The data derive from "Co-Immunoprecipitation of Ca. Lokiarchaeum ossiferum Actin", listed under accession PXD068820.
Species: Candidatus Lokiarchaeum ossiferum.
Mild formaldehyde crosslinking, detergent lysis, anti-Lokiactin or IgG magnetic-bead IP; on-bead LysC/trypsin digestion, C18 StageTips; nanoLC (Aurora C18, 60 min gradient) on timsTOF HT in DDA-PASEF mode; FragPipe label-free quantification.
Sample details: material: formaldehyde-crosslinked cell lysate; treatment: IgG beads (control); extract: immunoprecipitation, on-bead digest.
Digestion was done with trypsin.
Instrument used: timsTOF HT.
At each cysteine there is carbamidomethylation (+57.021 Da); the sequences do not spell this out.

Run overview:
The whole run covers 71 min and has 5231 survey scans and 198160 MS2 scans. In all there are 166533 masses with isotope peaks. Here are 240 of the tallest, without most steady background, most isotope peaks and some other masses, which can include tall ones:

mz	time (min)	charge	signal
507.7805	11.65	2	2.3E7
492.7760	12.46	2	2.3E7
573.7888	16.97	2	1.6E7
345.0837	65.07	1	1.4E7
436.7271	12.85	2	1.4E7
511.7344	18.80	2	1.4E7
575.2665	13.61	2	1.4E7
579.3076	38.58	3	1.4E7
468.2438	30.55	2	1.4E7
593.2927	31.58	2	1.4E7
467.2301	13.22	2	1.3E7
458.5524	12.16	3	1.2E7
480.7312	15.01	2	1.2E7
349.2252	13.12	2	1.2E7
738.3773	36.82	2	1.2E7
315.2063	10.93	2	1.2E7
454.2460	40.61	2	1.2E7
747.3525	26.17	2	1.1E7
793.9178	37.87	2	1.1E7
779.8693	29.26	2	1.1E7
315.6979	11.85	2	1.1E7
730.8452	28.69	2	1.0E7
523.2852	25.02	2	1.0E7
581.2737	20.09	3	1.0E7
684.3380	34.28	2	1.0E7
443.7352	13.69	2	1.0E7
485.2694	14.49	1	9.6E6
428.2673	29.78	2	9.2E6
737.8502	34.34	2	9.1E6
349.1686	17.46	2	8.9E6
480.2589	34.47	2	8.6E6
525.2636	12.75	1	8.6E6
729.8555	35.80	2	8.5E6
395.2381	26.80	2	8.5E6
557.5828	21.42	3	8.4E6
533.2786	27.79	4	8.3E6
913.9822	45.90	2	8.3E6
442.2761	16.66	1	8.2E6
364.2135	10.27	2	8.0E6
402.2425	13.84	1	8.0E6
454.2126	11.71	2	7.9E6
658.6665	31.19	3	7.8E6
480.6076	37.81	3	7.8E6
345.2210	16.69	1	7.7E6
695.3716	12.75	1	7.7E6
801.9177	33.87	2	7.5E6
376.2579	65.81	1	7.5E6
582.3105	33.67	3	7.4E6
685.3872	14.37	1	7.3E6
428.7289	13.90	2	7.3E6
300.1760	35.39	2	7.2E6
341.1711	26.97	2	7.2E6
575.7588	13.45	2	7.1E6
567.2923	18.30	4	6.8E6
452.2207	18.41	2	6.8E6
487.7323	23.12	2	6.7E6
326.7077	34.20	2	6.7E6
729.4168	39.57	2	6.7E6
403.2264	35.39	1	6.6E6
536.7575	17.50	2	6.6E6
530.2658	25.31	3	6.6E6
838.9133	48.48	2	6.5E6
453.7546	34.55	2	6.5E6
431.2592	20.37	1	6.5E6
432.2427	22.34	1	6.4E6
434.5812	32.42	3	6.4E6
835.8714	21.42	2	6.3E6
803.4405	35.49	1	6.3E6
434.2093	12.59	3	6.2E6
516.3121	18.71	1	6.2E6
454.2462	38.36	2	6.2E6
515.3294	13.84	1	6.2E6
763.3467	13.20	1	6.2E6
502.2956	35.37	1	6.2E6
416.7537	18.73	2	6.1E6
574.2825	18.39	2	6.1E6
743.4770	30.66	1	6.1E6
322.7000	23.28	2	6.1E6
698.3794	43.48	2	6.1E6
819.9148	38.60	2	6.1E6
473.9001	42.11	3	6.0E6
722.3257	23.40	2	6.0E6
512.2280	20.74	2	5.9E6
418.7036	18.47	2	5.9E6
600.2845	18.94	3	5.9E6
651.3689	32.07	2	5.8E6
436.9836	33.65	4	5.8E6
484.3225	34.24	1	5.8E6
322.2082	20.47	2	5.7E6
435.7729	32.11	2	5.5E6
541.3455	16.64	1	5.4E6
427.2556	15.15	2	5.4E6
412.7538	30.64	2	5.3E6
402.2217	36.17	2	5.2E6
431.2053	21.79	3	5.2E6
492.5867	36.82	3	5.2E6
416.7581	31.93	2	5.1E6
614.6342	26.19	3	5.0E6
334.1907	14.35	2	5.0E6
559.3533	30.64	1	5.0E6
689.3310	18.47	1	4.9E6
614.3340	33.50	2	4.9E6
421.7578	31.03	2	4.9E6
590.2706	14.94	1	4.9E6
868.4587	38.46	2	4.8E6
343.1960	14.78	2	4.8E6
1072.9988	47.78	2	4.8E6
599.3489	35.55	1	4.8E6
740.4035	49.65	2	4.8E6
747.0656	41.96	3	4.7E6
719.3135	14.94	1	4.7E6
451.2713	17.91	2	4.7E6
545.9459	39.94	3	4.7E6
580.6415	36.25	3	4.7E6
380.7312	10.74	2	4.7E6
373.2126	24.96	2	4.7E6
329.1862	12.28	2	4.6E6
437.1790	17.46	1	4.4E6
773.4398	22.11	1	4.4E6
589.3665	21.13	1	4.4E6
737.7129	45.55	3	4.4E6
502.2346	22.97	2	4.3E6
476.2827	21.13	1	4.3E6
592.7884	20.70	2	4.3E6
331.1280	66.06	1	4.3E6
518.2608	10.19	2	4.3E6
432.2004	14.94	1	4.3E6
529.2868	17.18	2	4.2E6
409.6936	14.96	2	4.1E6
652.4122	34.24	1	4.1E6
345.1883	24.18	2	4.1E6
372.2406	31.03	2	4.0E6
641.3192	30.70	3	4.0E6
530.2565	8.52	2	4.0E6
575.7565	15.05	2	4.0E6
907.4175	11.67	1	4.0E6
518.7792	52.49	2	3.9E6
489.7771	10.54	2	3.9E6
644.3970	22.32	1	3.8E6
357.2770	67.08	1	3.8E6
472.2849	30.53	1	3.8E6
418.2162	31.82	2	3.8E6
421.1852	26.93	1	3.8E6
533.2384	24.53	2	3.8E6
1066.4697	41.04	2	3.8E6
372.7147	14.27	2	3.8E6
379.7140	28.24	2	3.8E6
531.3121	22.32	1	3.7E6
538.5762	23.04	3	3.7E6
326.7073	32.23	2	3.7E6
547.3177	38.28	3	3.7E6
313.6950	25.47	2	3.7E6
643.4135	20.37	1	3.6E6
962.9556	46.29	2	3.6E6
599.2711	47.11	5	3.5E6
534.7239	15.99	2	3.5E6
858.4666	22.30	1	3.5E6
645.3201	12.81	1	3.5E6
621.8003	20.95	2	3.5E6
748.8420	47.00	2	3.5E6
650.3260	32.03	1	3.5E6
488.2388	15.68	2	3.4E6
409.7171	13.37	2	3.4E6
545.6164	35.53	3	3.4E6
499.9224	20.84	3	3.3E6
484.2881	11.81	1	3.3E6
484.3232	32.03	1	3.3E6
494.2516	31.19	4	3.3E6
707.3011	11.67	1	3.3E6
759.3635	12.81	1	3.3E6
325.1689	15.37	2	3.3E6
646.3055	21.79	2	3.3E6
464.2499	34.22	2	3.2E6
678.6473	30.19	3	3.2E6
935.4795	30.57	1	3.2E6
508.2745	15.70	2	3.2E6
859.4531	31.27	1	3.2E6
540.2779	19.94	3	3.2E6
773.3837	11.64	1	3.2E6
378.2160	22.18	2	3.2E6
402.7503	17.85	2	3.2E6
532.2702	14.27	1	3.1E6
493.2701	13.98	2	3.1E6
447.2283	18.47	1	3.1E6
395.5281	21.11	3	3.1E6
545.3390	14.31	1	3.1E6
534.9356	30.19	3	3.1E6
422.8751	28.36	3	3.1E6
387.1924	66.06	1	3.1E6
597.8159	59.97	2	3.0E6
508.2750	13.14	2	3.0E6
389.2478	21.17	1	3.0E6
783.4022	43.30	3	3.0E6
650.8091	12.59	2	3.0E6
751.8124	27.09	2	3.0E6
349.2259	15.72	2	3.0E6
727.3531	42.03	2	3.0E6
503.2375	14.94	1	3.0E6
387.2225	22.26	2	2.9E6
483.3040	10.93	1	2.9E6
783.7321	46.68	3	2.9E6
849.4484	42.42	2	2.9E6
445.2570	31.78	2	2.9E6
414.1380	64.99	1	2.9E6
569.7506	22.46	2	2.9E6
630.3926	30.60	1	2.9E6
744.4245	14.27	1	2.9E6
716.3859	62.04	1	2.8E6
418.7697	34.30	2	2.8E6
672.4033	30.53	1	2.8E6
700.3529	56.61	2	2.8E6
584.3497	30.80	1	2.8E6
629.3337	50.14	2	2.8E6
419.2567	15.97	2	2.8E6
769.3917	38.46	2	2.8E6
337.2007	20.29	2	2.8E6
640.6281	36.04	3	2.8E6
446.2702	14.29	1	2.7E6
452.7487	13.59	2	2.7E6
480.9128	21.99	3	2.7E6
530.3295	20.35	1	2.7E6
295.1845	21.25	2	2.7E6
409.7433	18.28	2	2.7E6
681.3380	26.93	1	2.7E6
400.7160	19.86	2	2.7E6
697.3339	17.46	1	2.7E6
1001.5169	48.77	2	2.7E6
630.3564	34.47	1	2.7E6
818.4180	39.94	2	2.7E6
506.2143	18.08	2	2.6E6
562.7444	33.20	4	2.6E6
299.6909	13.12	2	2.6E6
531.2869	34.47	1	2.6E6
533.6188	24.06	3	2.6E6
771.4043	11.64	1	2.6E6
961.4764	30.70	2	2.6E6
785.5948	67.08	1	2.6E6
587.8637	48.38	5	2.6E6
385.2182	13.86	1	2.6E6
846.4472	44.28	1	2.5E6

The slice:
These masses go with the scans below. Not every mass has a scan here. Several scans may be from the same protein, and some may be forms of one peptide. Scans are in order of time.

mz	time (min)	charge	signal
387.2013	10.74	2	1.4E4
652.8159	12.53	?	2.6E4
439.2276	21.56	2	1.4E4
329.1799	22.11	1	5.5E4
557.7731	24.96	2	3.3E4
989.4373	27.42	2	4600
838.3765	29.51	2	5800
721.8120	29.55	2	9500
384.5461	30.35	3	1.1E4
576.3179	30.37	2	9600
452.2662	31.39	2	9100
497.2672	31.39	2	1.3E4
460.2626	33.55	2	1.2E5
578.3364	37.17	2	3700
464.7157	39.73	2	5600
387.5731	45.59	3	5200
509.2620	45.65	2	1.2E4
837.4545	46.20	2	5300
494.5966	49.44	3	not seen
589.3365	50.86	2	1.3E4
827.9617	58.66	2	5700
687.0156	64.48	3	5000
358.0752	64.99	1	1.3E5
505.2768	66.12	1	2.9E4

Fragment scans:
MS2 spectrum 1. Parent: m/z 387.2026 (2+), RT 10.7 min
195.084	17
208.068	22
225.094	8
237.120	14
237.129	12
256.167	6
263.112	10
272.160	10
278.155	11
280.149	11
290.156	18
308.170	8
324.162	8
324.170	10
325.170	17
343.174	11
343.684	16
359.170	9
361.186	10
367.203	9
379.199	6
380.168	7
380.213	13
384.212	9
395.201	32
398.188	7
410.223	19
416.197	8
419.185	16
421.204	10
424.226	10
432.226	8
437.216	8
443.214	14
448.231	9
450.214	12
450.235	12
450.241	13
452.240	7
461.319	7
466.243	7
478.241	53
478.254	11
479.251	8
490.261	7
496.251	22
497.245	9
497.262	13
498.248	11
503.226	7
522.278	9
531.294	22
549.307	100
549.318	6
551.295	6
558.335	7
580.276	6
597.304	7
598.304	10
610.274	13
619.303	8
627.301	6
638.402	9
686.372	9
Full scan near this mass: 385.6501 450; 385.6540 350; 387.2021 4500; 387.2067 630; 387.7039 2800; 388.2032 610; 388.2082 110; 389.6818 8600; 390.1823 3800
Assignment: SHVATMK, 0.99
Peak assignments: 278.155 [y2]; 379.199 [y3]; 450.235 [y4]; 549.307 [y5]; 686.372 [y6]; 343.684 [y6++]; 225.094 [b2]; 324.170 [b3]; 395.201 [b4]; 496.251 [b5]; 627.301 [b6]; 361.186 [y3-H2O]; 432.226 [y4-H2O]; 531.294 [y5-H2O]; 478.241 [b5-H2O]; 272.160 [internal VAT]; 308.170 [internal HVA]

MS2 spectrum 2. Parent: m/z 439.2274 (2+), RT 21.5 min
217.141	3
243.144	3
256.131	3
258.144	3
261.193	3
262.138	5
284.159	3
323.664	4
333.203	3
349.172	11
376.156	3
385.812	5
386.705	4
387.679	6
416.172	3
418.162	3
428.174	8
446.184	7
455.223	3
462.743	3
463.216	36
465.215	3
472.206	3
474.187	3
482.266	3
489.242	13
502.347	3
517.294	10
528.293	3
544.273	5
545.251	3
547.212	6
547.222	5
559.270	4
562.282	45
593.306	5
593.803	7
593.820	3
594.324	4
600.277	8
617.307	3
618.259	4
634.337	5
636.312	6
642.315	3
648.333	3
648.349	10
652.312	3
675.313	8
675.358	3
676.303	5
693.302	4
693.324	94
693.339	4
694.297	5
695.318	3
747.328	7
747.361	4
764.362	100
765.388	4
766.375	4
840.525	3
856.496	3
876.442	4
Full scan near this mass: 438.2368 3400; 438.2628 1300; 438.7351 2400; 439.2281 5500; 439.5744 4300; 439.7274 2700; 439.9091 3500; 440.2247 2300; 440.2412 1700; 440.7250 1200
Assignment: LAMVNSDK, 0.99
Peak assignments: 262.138 [y2]; 349.172 [y3]; 463.216 [y4]; 562.282 [y5]; 693.324 [y6]; 764.362 [y7]; 446.184 [y4-NH3]; 544.273 [y5-H2O]; 545.251 [y5-NH3]; 675.313 [y6-H2O]; 676.303 [y6-NH3]; 747.328 [y7-NH3]

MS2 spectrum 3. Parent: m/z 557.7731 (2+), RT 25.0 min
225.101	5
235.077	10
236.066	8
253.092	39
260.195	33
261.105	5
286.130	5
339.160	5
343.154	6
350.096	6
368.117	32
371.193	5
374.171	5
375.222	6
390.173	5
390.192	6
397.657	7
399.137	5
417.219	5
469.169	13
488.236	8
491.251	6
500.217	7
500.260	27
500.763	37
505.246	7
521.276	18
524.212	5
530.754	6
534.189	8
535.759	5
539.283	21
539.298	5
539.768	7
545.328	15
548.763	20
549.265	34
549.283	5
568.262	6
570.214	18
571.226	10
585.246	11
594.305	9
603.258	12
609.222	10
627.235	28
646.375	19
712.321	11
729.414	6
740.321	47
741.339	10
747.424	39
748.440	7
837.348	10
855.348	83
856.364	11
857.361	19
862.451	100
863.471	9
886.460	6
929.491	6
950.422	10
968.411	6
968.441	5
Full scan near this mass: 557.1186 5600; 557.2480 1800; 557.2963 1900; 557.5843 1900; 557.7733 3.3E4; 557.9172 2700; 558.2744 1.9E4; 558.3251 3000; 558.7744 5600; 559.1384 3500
Assignment: DHDTTGLDIK, 0.99
Peak assignments: 260.195 [y2]; 375.222 [y3]; 545.328 [y5]; 646.375 [y6]; 747.424 [y7]; 862.451 [y8]; 500.260 [y9++]; 253.092 [b2]; 368.117 [b3]; 469.169 [b4]; 570.214 [b5]; 627.235 [b6]; 740.321 [b7]; 855.348 [b8]; 968.441 [b9]; 729.414 [y7-H2O]; 491.251 [y9-H2O++]; 609.222 [b6-H2O]; 837.348 [b8-H2O]; 950.422 [b9-H2O]; 225.101 [a2]; 712.321 [a7]; 548.763 [precursor-H2O++]; 549.265 [precursor-NH3++]

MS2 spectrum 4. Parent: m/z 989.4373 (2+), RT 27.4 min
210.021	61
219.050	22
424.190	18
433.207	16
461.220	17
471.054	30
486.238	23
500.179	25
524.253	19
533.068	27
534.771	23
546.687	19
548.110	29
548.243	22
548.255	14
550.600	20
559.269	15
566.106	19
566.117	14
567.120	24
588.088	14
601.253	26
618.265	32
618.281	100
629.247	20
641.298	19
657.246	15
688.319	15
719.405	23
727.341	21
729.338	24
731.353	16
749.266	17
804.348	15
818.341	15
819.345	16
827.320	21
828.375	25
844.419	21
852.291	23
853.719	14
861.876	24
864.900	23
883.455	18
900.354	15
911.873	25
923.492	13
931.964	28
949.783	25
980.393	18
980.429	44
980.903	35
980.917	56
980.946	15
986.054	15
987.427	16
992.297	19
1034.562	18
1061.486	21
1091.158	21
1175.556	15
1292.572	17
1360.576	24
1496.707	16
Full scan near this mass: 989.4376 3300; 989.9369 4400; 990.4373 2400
Assignment: VGVSTDEDNSENIANEER, 0.90
Peak assignments: 433.207 [y3]; 618.281 [y5]; 1061.486 [y9]; 818.341 [y14++]; 559.269 [b6]; 688.319 [b7]; 1360.576 [b13]; 601.253 [y5-NH3]; 828.375 [y7-NH3]; 900.354 [b9-NH3]; 980.429 [precursor-H2O++]; 980.917 [precursor-NH3++]

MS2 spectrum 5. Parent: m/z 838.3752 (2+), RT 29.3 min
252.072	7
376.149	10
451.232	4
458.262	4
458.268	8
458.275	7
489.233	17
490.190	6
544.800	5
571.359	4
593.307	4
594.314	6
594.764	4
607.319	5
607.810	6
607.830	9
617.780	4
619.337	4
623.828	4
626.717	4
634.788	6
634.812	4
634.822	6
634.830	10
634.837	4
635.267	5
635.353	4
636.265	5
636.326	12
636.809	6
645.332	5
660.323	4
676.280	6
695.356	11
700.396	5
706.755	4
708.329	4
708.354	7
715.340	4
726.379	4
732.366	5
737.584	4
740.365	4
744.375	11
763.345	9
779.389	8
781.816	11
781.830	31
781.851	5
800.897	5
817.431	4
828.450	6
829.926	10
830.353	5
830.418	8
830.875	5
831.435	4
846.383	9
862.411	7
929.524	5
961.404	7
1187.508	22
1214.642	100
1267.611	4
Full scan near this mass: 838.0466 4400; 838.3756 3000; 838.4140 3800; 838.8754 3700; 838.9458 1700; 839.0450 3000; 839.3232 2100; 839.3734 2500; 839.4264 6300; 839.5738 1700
Assignment: IPDYPEDPQTDEEK, 0.90
Peak assignments: 846.383 [y7]; 961.404 [y8]; 1187.508 [y10]; 781.830 [y13++]; 489.233 [b4]; 715.340 [b6]; 830.353 [b7]

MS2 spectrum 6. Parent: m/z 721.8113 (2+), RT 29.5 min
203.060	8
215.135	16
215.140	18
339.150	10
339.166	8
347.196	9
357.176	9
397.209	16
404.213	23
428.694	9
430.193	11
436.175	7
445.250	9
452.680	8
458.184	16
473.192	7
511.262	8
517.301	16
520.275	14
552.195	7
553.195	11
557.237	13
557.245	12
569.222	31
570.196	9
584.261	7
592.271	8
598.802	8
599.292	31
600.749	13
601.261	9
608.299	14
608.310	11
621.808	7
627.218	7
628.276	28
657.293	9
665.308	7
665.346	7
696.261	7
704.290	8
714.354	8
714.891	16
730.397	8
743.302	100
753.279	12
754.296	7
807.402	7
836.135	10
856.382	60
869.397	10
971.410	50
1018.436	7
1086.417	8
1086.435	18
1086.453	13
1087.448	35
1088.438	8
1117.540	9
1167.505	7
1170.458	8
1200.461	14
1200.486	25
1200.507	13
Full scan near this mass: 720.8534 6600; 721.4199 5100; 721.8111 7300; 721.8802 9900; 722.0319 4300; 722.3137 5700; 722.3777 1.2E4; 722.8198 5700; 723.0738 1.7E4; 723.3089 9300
Assignment: EINDDIDACYSK, 0.99
Peak assignments: 397.209 [y3]; 557.237 [y4]; 628.276 [y5]; 743.302 [y6]; 856.382 [y7]; 428.694 [y7++]; 971.410 [y8]; 1086.435 [y9]; 1200.486 [y10]; 600.749 [y10++]; 657.293 [y11++]; 357.176 [b3]; 339.166 [b3-H2O]; 569.222 [b5-H2O]; 570.196 [b5-NH3]; 215.140 [a2]; 458.184 [internal INDD]

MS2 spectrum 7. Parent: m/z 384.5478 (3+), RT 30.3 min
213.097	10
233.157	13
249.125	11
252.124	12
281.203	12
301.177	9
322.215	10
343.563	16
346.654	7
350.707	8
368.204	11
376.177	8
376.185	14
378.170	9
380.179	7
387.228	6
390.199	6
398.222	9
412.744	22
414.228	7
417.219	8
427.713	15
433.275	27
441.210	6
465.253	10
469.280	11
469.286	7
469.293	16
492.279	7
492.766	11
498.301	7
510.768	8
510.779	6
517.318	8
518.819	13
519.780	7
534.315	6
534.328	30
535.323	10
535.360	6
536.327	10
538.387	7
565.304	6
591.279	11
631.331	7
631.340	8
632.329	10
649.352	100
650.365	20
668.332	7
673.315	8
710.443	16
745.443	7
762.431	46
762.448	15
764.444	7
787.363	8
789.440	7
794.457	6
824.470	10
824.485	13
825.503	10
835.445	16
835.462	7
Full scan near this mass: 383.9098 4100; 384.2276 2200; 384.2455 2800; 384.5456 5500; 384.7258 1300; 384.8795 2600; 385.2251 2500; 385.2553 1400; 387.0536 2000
Assignment: IEFIDTTGKK, 0.98
Peak assignments: 433.275 [y4]; 534.328 [y5]; 649.352 [y6]; 762.431 [y7]; 519.780 [y9++]; 390.199 [b3]; 631.340 [y6-H2O]; 632.329 [y6-NH3]; 510.768 [y9-H2O++]; 376.185 [internal FID]

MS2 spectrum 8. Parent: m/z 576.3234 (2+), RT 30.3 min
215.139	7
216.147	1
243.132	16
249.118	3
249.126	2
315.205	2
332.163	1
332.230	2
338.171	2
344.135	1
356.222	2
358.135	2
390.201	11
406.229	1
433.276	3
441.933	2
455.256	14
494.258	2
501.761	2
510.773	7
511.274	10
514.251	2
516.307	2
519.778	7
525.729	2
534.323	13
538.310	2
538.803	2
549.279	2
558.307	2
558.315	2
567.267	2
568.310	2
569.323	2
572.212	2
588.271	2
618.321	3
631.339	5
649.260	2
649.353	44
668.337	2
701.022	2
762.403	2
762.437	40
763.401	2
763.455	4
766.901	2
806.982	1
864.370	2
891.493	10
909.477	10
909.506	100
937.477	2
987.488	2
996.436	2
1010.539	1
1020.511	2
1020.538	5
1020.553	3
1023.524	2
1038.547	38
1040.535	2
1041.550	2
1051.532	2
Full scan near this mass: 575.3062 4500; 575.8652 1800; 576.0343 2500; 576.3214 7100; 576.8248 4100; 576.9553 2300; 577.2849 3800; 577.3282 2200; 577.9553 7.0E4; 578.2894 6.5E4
The same neutral mass as scan 7, in a different charge state and at about the same time. Recurring here: scan 7's b3, y4, y5, y6, y7 and y9++.
Assignment: IEFIDTTGKK, 0.99
Peak assignments: 332.230 [y3]; 433.276 [y4]; 534.323 [y5]; 649.353 [y6]; 762.437 [y7]; 909.506 [y8]; 455.256 [y8++]; 1038.547 [y9]; 519.778 [y9++]; 243.132 [b2]; 390.201 [b3]; 618.321 [b5]; 315.205 [y3-NH3]; 631.339 [y6-H2O]; 891.493 [y8-H2O]; 1020.538 [y9-H2O]; 510.773 [y9-H2O++]; 494.258 [b9-H2O++]; 215.139 [a2]

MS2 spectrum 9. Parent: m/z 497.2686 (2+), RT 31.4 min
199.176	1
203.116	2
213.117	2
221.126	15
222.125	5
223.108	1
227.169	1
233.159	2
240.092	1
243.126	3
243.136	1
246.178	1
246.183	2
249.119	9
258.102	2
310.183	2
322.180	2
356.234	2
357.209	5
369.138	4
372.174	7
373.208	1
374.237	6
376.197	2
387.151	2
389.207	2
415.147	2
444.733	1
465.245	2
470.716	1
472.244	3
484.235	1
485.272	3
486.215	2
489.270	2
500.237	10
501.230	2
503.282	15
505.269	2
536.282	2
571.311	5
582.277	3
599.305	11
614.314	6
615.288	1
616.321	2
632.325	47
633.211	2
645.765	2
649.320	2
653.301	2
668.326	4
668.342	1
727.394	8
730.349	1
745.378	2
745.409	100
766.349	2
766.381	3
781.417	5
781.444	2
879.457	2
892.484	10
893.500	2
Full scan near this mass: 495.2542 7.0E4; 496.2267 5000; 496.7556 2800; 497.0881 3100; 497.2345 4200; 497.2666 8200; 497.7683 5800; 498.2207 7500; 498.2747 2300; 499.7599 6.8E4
Assignment: TFLEEQVK, 0.99
Peak assignments: 246.183 [y2]; 374.237 [y3]; 503.282 [y4]; 632.325 [y5]; 745.409 [y6]; 373.208 [y6++]; 892.484 [y7]; 249.119 [b2]; 357.209 [y3-NH3]; 485.272 [y4-H2O]; 243.136 [y4-H2O++]; 614.314 [y5-H2O]; 615.288 [y5-NH3]; 727.394 [y6-H2O]; 730.349 [b6-H2O]; 221.126 [a2]; 369.138 [internal EEQ-H2O]; 372.174 [internal LEE]; 387.151 [internal EEQ]; 500.237 [internal LEEQ]

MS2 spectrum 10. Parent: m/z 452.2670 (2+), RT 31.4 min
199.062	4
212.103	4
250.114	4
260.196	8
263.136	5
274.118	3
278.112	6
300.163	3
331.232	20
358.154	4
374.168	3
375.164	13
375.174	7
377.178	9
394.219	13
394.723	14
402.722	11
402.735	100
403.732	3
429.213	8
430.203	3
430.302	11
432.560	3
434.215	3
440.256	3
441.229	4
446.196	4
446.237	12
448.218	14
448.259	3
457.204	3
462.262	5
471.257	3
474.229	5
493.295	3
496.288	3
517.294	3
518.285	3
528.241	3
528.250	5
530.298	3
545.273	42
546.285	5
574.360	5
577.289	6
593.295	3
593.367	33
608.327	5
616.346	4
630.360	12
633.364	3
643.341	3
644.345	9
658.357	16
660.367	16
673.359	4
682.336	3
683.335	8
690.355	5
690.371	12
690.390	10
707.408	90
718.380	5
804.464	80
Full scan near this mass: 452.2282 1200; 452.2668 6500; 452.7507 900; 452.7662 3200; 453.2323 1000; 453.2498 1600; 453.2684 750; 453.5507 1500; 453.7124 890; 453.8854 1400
Assignment: VPNYVAIK, 0.99
Peak assignments: 260.196 [y2]; 331.232 [y3]; 430.302 [y4]; 593.367 [y5]; 707.408 [y6]; 804.464 [y7]; 402.735 [y7++]; 474.229 [b4]; 644.345 [b6]; 690.390 [y6-NH3]; 394.219 [y7-NH3++]; 457.204 [b4-NH3]; 446.237 [a4]; 616.346 [a6]; 212.103 [internal PN]; 278.112 [internal NY]; 375.164 [internal PNY]; 448.218 [internal NYVA]; 545.273 [internal PNYVA]; 658.357 [internal PNYVAI]

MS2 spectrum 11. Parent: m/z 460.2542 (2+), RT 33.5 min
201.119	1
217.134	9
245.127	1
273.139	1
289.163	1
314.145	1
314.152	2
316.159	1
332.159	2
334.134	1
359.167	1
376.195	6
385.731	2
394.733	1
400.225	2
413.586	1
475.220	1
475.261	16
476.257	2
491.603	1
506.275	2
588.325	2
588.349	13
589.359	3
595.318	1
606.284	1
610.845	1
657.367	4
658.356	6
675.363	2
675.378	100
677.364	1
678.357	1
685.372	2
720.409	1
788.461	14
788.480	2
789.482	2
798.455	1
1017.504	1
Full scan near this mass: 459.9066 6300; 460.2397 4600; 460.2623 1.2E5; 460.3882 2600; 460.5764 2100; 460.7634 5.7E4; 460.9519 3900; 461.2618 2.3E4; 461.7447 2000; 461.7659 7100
Assignment: MLSIVPLM[Oxidation], 0.55 or MLSIVP[Oxidation]LM, 0.45
Peak assignments for the first candidate: 376.195 [y3]; 475.261 [y4]; 588.349 [y5]; 675.378 [y6]; 788.461 [y7]; 245.127 [b2]; 332.159 [b3]; 657.367 [y6-H2O]; 314.152 [b3-H2O]; 217.134 [a2]

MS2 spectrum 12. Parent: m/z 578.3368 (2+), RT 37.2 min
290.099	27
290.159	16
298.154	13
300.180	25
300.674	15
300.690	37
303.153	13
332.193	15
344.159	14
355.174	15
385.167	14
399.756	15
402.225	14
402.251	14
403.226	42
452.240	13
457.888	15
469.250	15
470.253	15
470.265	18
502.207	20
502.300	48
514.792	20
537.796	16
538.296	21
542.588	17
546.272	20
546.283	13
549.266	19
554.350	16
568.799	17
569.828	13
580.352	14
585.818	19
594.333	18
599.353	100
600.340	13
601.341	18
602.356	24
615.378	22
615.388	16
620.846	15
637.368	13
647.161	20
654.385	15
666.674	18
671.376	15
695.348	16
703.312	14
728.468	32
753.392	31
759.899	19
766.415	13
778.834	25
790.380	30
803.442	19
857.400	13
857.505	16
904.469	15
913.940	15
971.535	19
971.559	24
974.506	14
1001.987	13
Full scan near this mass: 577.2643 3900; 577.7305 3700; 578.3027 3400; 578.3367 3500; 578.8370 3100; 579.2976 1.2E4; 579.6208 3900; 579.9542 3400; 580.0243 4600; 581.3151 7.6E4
Assignment: IANELLAVQGK, 0.99
Peak assignments: 332.193 [y3]; 502.300 [y5]; 615.378 [y6]; 728.468 [y7]; 857.505 [y8]; 971.559 [y9]; 654.385 [b6]; 637.368 [b6-NH3]; 569.828 [precursor-NH3++]

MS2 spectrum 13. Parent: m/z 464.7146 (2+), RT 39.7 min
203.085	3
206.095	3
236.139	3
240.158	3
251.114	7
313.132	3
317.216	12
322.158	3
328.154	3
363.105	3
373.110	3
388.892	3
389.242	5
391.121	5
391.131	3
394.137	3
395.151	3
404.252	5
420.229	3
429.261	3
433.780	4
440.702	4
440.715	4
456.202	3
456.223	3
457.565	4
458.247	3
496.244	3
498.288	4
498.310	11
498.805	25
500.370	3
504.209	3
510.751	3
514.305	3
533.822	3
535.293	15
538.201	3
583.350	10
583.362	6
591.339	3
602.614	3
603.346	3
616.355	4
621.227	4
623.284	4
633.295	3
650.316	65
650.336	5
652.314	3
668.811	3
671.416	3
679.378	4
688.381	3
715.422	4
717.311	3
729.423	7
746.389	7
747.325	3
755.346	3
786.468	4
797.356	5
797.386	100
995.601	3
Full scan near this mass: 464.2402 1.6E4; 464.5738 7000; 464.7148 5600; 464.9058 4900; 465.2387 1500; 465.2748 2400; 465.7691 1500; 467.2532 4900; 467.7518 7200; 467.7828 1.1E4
Assignment: MFDMSGIK, 0.99
Peak assignments: 317.216 [y3]; 404.252 [y4]; 535.293 [y5]; 650.316 [y6]; 797.386 [y7]; 394.137 [b3]; 633.295 [y6-NH3]; 456.202 [precursor-NH3++]; 391.131 [internal DMSG]

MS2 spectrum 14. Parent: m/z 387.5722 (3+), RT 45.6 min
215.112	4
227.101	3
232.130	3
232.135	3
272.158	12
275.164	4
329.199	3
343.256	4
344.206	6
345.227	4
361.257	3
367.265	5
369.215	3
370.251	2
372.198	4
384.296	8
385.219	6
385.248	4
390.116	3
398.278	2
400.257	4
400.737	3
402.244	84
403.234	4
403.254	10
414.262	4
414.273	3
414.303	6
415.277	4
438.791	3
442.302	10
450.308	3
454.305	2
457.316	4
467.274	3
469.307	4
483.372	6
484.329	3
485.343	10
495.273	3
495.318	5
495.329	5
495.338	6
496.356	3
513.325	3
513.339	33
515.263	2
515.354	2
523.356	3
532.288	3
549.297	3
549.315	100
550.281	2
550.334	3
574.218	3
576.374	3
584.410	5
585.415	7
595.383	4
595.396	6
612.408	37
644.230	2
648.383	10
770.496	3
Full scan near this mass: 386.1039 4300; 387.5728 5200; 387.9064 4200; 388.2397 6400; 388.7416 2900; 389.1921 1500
Assignment: KLTVAVFGLGR, 0.99
Peak assignments: 345.227 [y3]; 402.244 [y4]; 549.315 [y5]; 275.164 [y5++]; 648.383 [y6]; 442.302 [b4]; 513.339 [b5]; 612.408 [b6]; 215.112 [y2-NH3]; 385.219 [y4-NH3]; 532.288 [y5-NH3]; 495.329 [b5-H2O]; 595.383 [b6-NH3]; 485.343 [a5]; 584.410 [a6]; 272.158 [internal TVA]

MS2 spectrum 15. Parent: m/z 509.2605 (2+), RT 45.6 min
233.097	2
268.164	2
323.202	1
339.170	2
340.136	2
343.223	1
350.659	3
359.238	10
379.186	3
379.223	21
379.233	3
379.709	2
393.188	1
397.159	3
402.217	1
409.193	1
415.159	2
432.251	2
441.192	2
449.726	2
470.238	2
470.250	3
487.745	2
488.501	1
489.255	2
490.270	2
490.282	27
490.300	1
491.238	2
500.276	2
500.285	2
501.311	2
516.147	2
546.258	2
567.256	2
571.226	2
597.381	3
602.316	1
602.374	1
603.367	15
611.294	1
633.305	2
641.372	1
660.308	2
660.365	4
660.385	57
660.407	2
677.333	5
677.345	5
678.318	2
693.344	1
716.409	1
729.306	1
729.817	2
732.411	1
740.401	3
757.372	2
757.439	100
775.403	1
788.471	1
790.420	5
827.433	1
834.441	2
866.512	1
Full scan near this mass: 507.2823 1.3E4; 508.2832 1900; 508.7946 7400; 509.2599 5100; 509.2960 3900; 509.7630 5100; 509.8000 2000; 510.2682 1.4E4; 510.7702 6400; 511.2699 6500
Assignment: EMPGLMALR, 0.99
Peak assignments: 359.238 [y3]; 490.282 [y4]; 603.367 [y5]; 660.385 [y6]; 757.439 [y7]; 379.223 [y7++]; 415.159 [b4]; 740.401 [y7-NH3]; 340.136 [b3-H2O]; 397.159 [b4-H2O]; 233.097 [a2]; 268.164 [internal PGL]

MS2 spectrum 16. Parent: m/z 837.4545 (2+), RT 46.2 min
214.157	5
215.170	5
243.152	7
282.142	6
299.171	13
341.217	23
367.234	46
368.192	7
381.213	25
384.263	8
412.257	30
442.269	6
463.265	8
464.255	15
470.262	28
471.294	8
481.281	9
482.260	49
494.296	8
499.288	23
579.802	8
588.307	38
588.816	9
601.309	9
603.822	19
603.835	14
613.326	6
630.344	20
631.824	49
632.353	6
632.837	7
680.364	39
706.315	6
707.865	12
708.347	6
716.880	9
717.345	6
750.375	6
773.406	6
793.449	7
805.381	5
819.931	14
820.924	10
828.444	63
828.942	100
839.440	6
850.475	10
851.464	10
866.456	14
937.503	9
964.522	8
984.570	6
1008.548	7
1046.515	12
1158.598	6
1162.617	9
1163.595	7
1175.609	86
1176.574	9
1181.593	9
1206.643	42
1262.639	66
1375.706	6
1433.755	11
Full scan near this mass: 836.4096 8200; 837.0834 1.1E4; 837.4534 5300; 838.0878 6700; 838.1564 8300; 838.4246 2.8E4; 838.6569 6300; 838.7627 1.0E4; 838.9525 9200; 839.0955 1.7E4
Assignment: QLGISPNNGLGELYAK, 0.99
Peak assignments: 381.213 [y3]; 494.296 [y4]; 680.364 [y6]; 793.449 [y7]; 850.475 [y8]; 964.522 [y9]; 1175.609 [y11]; 588.307 [y11++]; 1262.639 [y12]; 631.824 [y12++]; 1375.706 [y13]; 716.880 [y14++]; 773.406 [y15++]; 299.171 [b3]; 412.257 [b4]; 499.288 [b5]; 1158.598 [y11-NH3]; 579.802 [y11-NH3++]; 707.865 [y14-H2O++]; 282.142 [b3-NH3]; 481.281 [b5-H2O]; 482.260 [b5-NH3]; 214.157 [a2]; 384.263 [a4]; 471.294 [a5]; 828.444 [precursor-H2O++]; 828.942 [precursor-NH3++]

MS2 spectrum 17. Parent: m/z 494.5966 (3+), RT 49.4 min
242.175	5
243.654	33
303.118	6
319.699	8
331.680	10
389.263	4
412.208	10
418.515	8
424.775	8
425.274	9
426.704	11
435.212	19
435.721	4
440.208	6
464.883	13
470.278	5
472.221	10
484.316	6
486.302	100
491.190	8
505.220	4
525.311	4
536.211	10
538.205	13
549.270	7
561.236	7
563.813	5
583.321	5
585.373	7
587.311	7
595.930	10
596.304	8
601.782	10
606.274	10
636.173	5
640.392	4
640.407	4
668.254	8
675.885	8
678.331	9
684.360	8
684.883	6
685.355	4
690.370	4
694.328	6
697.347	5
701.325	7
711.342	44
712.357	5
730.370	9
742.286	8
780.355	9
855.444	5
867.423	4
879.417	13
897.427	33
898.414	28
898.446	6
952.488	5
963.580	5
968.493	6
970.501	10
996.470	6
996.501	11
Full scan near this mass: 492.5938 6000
Assignment: RNPLDDWVPLTR, 0.85
Peak assignments: 486.302 [y4]; 243.654 [y4++]; 585.373 [y5]; 596.304 [b5]; 711.342 [b6]; 897.427 [b7]; 996.501 [b8]; 694.328 [b6-NH3]; 879.417 [b7-H2O]; 440.208 [b7-H2O++]; 968.493 [a8]

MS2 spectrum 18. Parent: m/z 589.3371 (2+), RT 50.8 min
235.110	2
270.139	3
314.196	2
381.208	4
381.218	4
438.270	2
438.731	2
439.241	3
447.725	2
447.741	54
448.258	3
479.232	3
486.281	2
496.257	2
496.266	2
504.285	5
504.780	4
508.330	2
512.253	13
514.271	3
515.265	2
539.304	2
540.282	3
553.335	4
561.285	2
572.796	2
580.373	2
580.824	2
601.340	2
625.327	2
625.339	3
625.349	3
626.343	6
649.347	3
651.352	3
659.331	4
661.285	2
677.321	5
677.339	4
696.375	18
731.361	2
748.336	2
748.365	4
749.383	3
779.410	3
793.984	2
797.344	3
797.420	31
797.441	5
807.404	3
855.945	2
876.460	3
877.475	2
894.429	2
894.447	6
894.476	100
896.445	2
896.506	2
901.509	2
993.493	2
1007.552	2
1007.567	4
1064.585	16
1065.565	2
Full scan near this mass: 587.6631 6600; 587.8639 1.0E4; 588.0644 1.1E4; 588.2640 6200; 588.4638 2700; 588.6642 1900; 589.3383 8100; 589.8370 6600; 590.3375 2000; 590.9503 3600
Assignment: IGLPTALMYAK, 0.99
Peak assignments: 381.218 [y3]; 512.253 [y4]; 625.339 [y5]; 696.375 [y6]; 797.420 [y7]; 894.476 [y8]; 447.741 [y8++]; 1007.567 [y9]; 504.285 [y9++]; 1064.585 [y10]; 553.335 [b6]; 779.410 [y7-H2O]; 876.460 [y8-H2O]; 438.731 [y8-H2O++]; 580.824 [precursor-NH3++]; 235.110 [internal YA]; 479.232 [internal ALMY]; 514.271 [internal PTALM]

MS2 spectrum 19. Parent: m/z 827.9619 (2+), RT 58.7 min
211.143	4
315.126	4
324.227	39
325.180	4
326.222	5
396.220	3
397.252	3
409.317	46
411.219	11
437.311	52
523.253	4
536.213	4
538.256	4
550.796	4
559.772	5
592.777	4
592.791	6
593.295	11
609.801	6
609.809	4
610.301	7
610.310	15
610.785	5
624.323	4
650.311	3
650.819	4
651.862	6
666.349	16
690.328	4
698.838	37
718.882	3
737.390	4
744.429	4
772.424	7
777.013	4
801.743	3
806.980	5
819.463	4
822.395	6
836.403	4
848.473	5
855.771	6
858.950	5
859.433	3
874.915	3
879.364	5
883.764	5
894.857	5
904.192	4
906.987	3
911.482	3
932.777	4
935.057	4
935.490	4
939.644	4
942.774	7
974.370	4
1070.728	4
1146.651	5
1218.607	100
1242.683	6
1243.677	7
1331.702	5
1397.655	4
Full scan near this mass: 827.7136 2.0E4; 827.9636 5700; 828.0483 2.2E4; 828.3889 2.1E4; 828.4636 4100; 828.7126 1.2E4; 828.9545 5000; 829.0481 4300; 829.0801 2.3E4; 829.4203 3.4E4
Assignment: LPLIPGEIIDASAMSK, 0.90
Peak assignments: 523.253 [y5]; 822.395 [y8]; 935.490 [y9]; 1218.607 [y12]; 609.809 [y12++]; 1331.702 [y13]; 666.349 [y13++]; 211.143 [b2]; 324.227 [b3]; 437.311 [b4]; 409.317 [a4]

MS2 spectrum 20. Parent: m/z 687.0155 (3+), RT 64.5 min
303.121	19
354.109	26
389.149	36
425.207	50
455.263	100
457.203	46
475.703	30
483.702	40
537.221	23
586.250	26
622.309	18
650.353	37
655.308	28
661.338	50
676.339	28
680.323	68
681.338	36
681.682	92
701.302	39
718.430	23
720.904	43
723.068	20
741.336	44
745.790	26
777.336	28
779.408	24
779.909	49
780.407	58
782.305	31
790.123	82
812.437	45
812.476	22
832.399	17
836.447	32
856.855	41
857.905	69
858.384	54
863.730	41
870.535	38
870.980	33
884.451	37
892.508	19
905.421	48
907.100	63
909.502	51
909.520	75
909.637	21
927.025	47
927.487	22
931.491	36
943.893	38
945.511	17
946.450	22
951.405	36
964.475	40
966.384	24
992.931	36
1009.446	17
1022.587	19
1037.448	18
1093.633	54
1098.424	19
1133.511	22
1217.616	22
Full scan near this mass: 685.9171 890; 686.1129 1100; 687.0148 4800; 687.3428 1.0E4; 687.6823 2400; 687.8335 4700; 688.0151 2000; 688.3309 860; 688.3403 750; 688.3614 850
Assignment: WDSLGEFMALPGSLTHIGK, 0.90
Peak assignments: 812.476 [y8]; 909.520 [y9]; 455.263 [y9++]; 1022.587 [y10]; 1093.633 [y11]; 779.408 [y15++]; 389.149 [b3]; 966.384 [b8]; 1037.448 [b9]; 1009.446 [a9]; 681.338 [precursor-NH3+++]

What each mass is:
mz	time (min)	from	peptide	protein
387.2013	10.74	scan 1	SHVATMK	Isocitrate dehydrogenase (NADP(+)) (A0ABY6HMJ4)
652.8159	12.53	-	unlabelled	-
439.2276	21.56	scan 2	LAMVNSDK	Isocitrate dehydrogenase (NADP(+)) (A0ABY6HMJ4)
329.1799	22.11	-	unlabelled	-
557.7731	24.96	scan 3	DHDTTGLDIK	Isocitrate dehydrogenase (NADP(+)) (A0ABY6HMJ4)
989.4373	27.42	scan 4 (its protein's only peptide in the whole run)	VGVSTDEDNSENIANEER	Uncharacterized protein (A0ABY6HVG4) (rests on one peptide)
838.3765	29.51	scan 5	IPDYPEDPQTDEEK	Isocitrate dehydrogenase (NADP(+)) (A0ABY6HMJ4)
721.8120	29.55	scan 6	EINDDIDACYSK	Isocitrate dehydrogenase (NADP(+)) (A0ABY6HMJ4)
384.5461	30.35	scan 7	IEFIDTTGKK	Isocitrate dehydrogenase (NADP(+)) (A0ABY6HMJ4)
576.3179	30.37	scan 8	IEFIDTTGKK	Isocitrate dehydrogenase (NADP(+)) (A0ABY6HMJ4)
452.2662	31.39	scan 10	VPNYVAIK	UDP-N-acetyl-D-mannosamine dehydrogenase (A0ABY6HWZ4)
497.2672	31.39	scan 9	TFLEEQVK	Isocitrate dehydrogenase (NADP(+)) (A0ABY6HMJ4)
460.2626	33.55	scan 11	MLSIVPLM[Oxidation] (site uncertain)	Isocitrate dehydrogenase (NADP(+)) (A0ABY6HMJ4)
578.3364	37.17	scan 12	IANELLAVQGK	Isocitrate dehydrogenase (NADP(+)) (A0ABY6HMJ4)
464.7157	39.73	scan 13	MFDMSGIK	ahcY
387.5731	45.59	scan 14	KLTVAVFGLGR	UDP-N-acetyl-D-mannosamine dehydrogenase (A0ABY6HWZ4)
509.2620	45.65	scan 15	EMPGLMALR	ahcY
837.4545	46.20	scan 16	QLGISPNNGLGELYAK	Isocitrate dehydrogenase (NADP(+)) (A0ABY6HMJ4)
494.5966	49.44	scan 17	RNPLDDWVPLTR	rps5
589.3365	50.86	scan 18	IGLPTALMYAK	UDP-N-acetyl-D-mannosamine dehydrogenase (A0ABY6HWZ4)
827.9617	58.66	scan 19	LPLIPGEIIDASAMSK	Isocitrate dehydrogenase (NADP(+)) (A0ABY6HMJ4)
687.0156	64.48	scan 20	WDSLGEFMALPGSLTHIGK	Isocitrate dehydrogenase (NADP(+)) (A0ABY6HMJ4)
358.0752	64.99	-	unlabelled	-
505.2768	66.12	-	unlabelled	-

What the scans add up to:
- Scans 1, 2, 3, 5, 6, 7, 8, 9, 11, 12, 16, 19 and 20: 12 peptides of Isocitrate dehydrogenase (NADP(+)) (NEF87_000071, A0ABY6HMJ4). These scans cover residues 109-122, 173-179, 202-211, 218-233, 238-245, 292-307, 318-329, 333-340, 512-521, 569-576, 605-623 and 702-712 of its 744 residues.
- Scans 10, 14 and 18: 3 peptides of UDP-N-acetyl-D-mannosamine dehydrogenase (NEF87_004315, A0ABY6HWZ4). These scans cover residues 14-35 and 107-114 of its 451 residues.
- Scans 13 and 15: 2 peptides of Adenosylhomocysteinase (ahcY, A0ABY6HV84). These scans cover residues 1-8 and 40-48 of its 443 residues.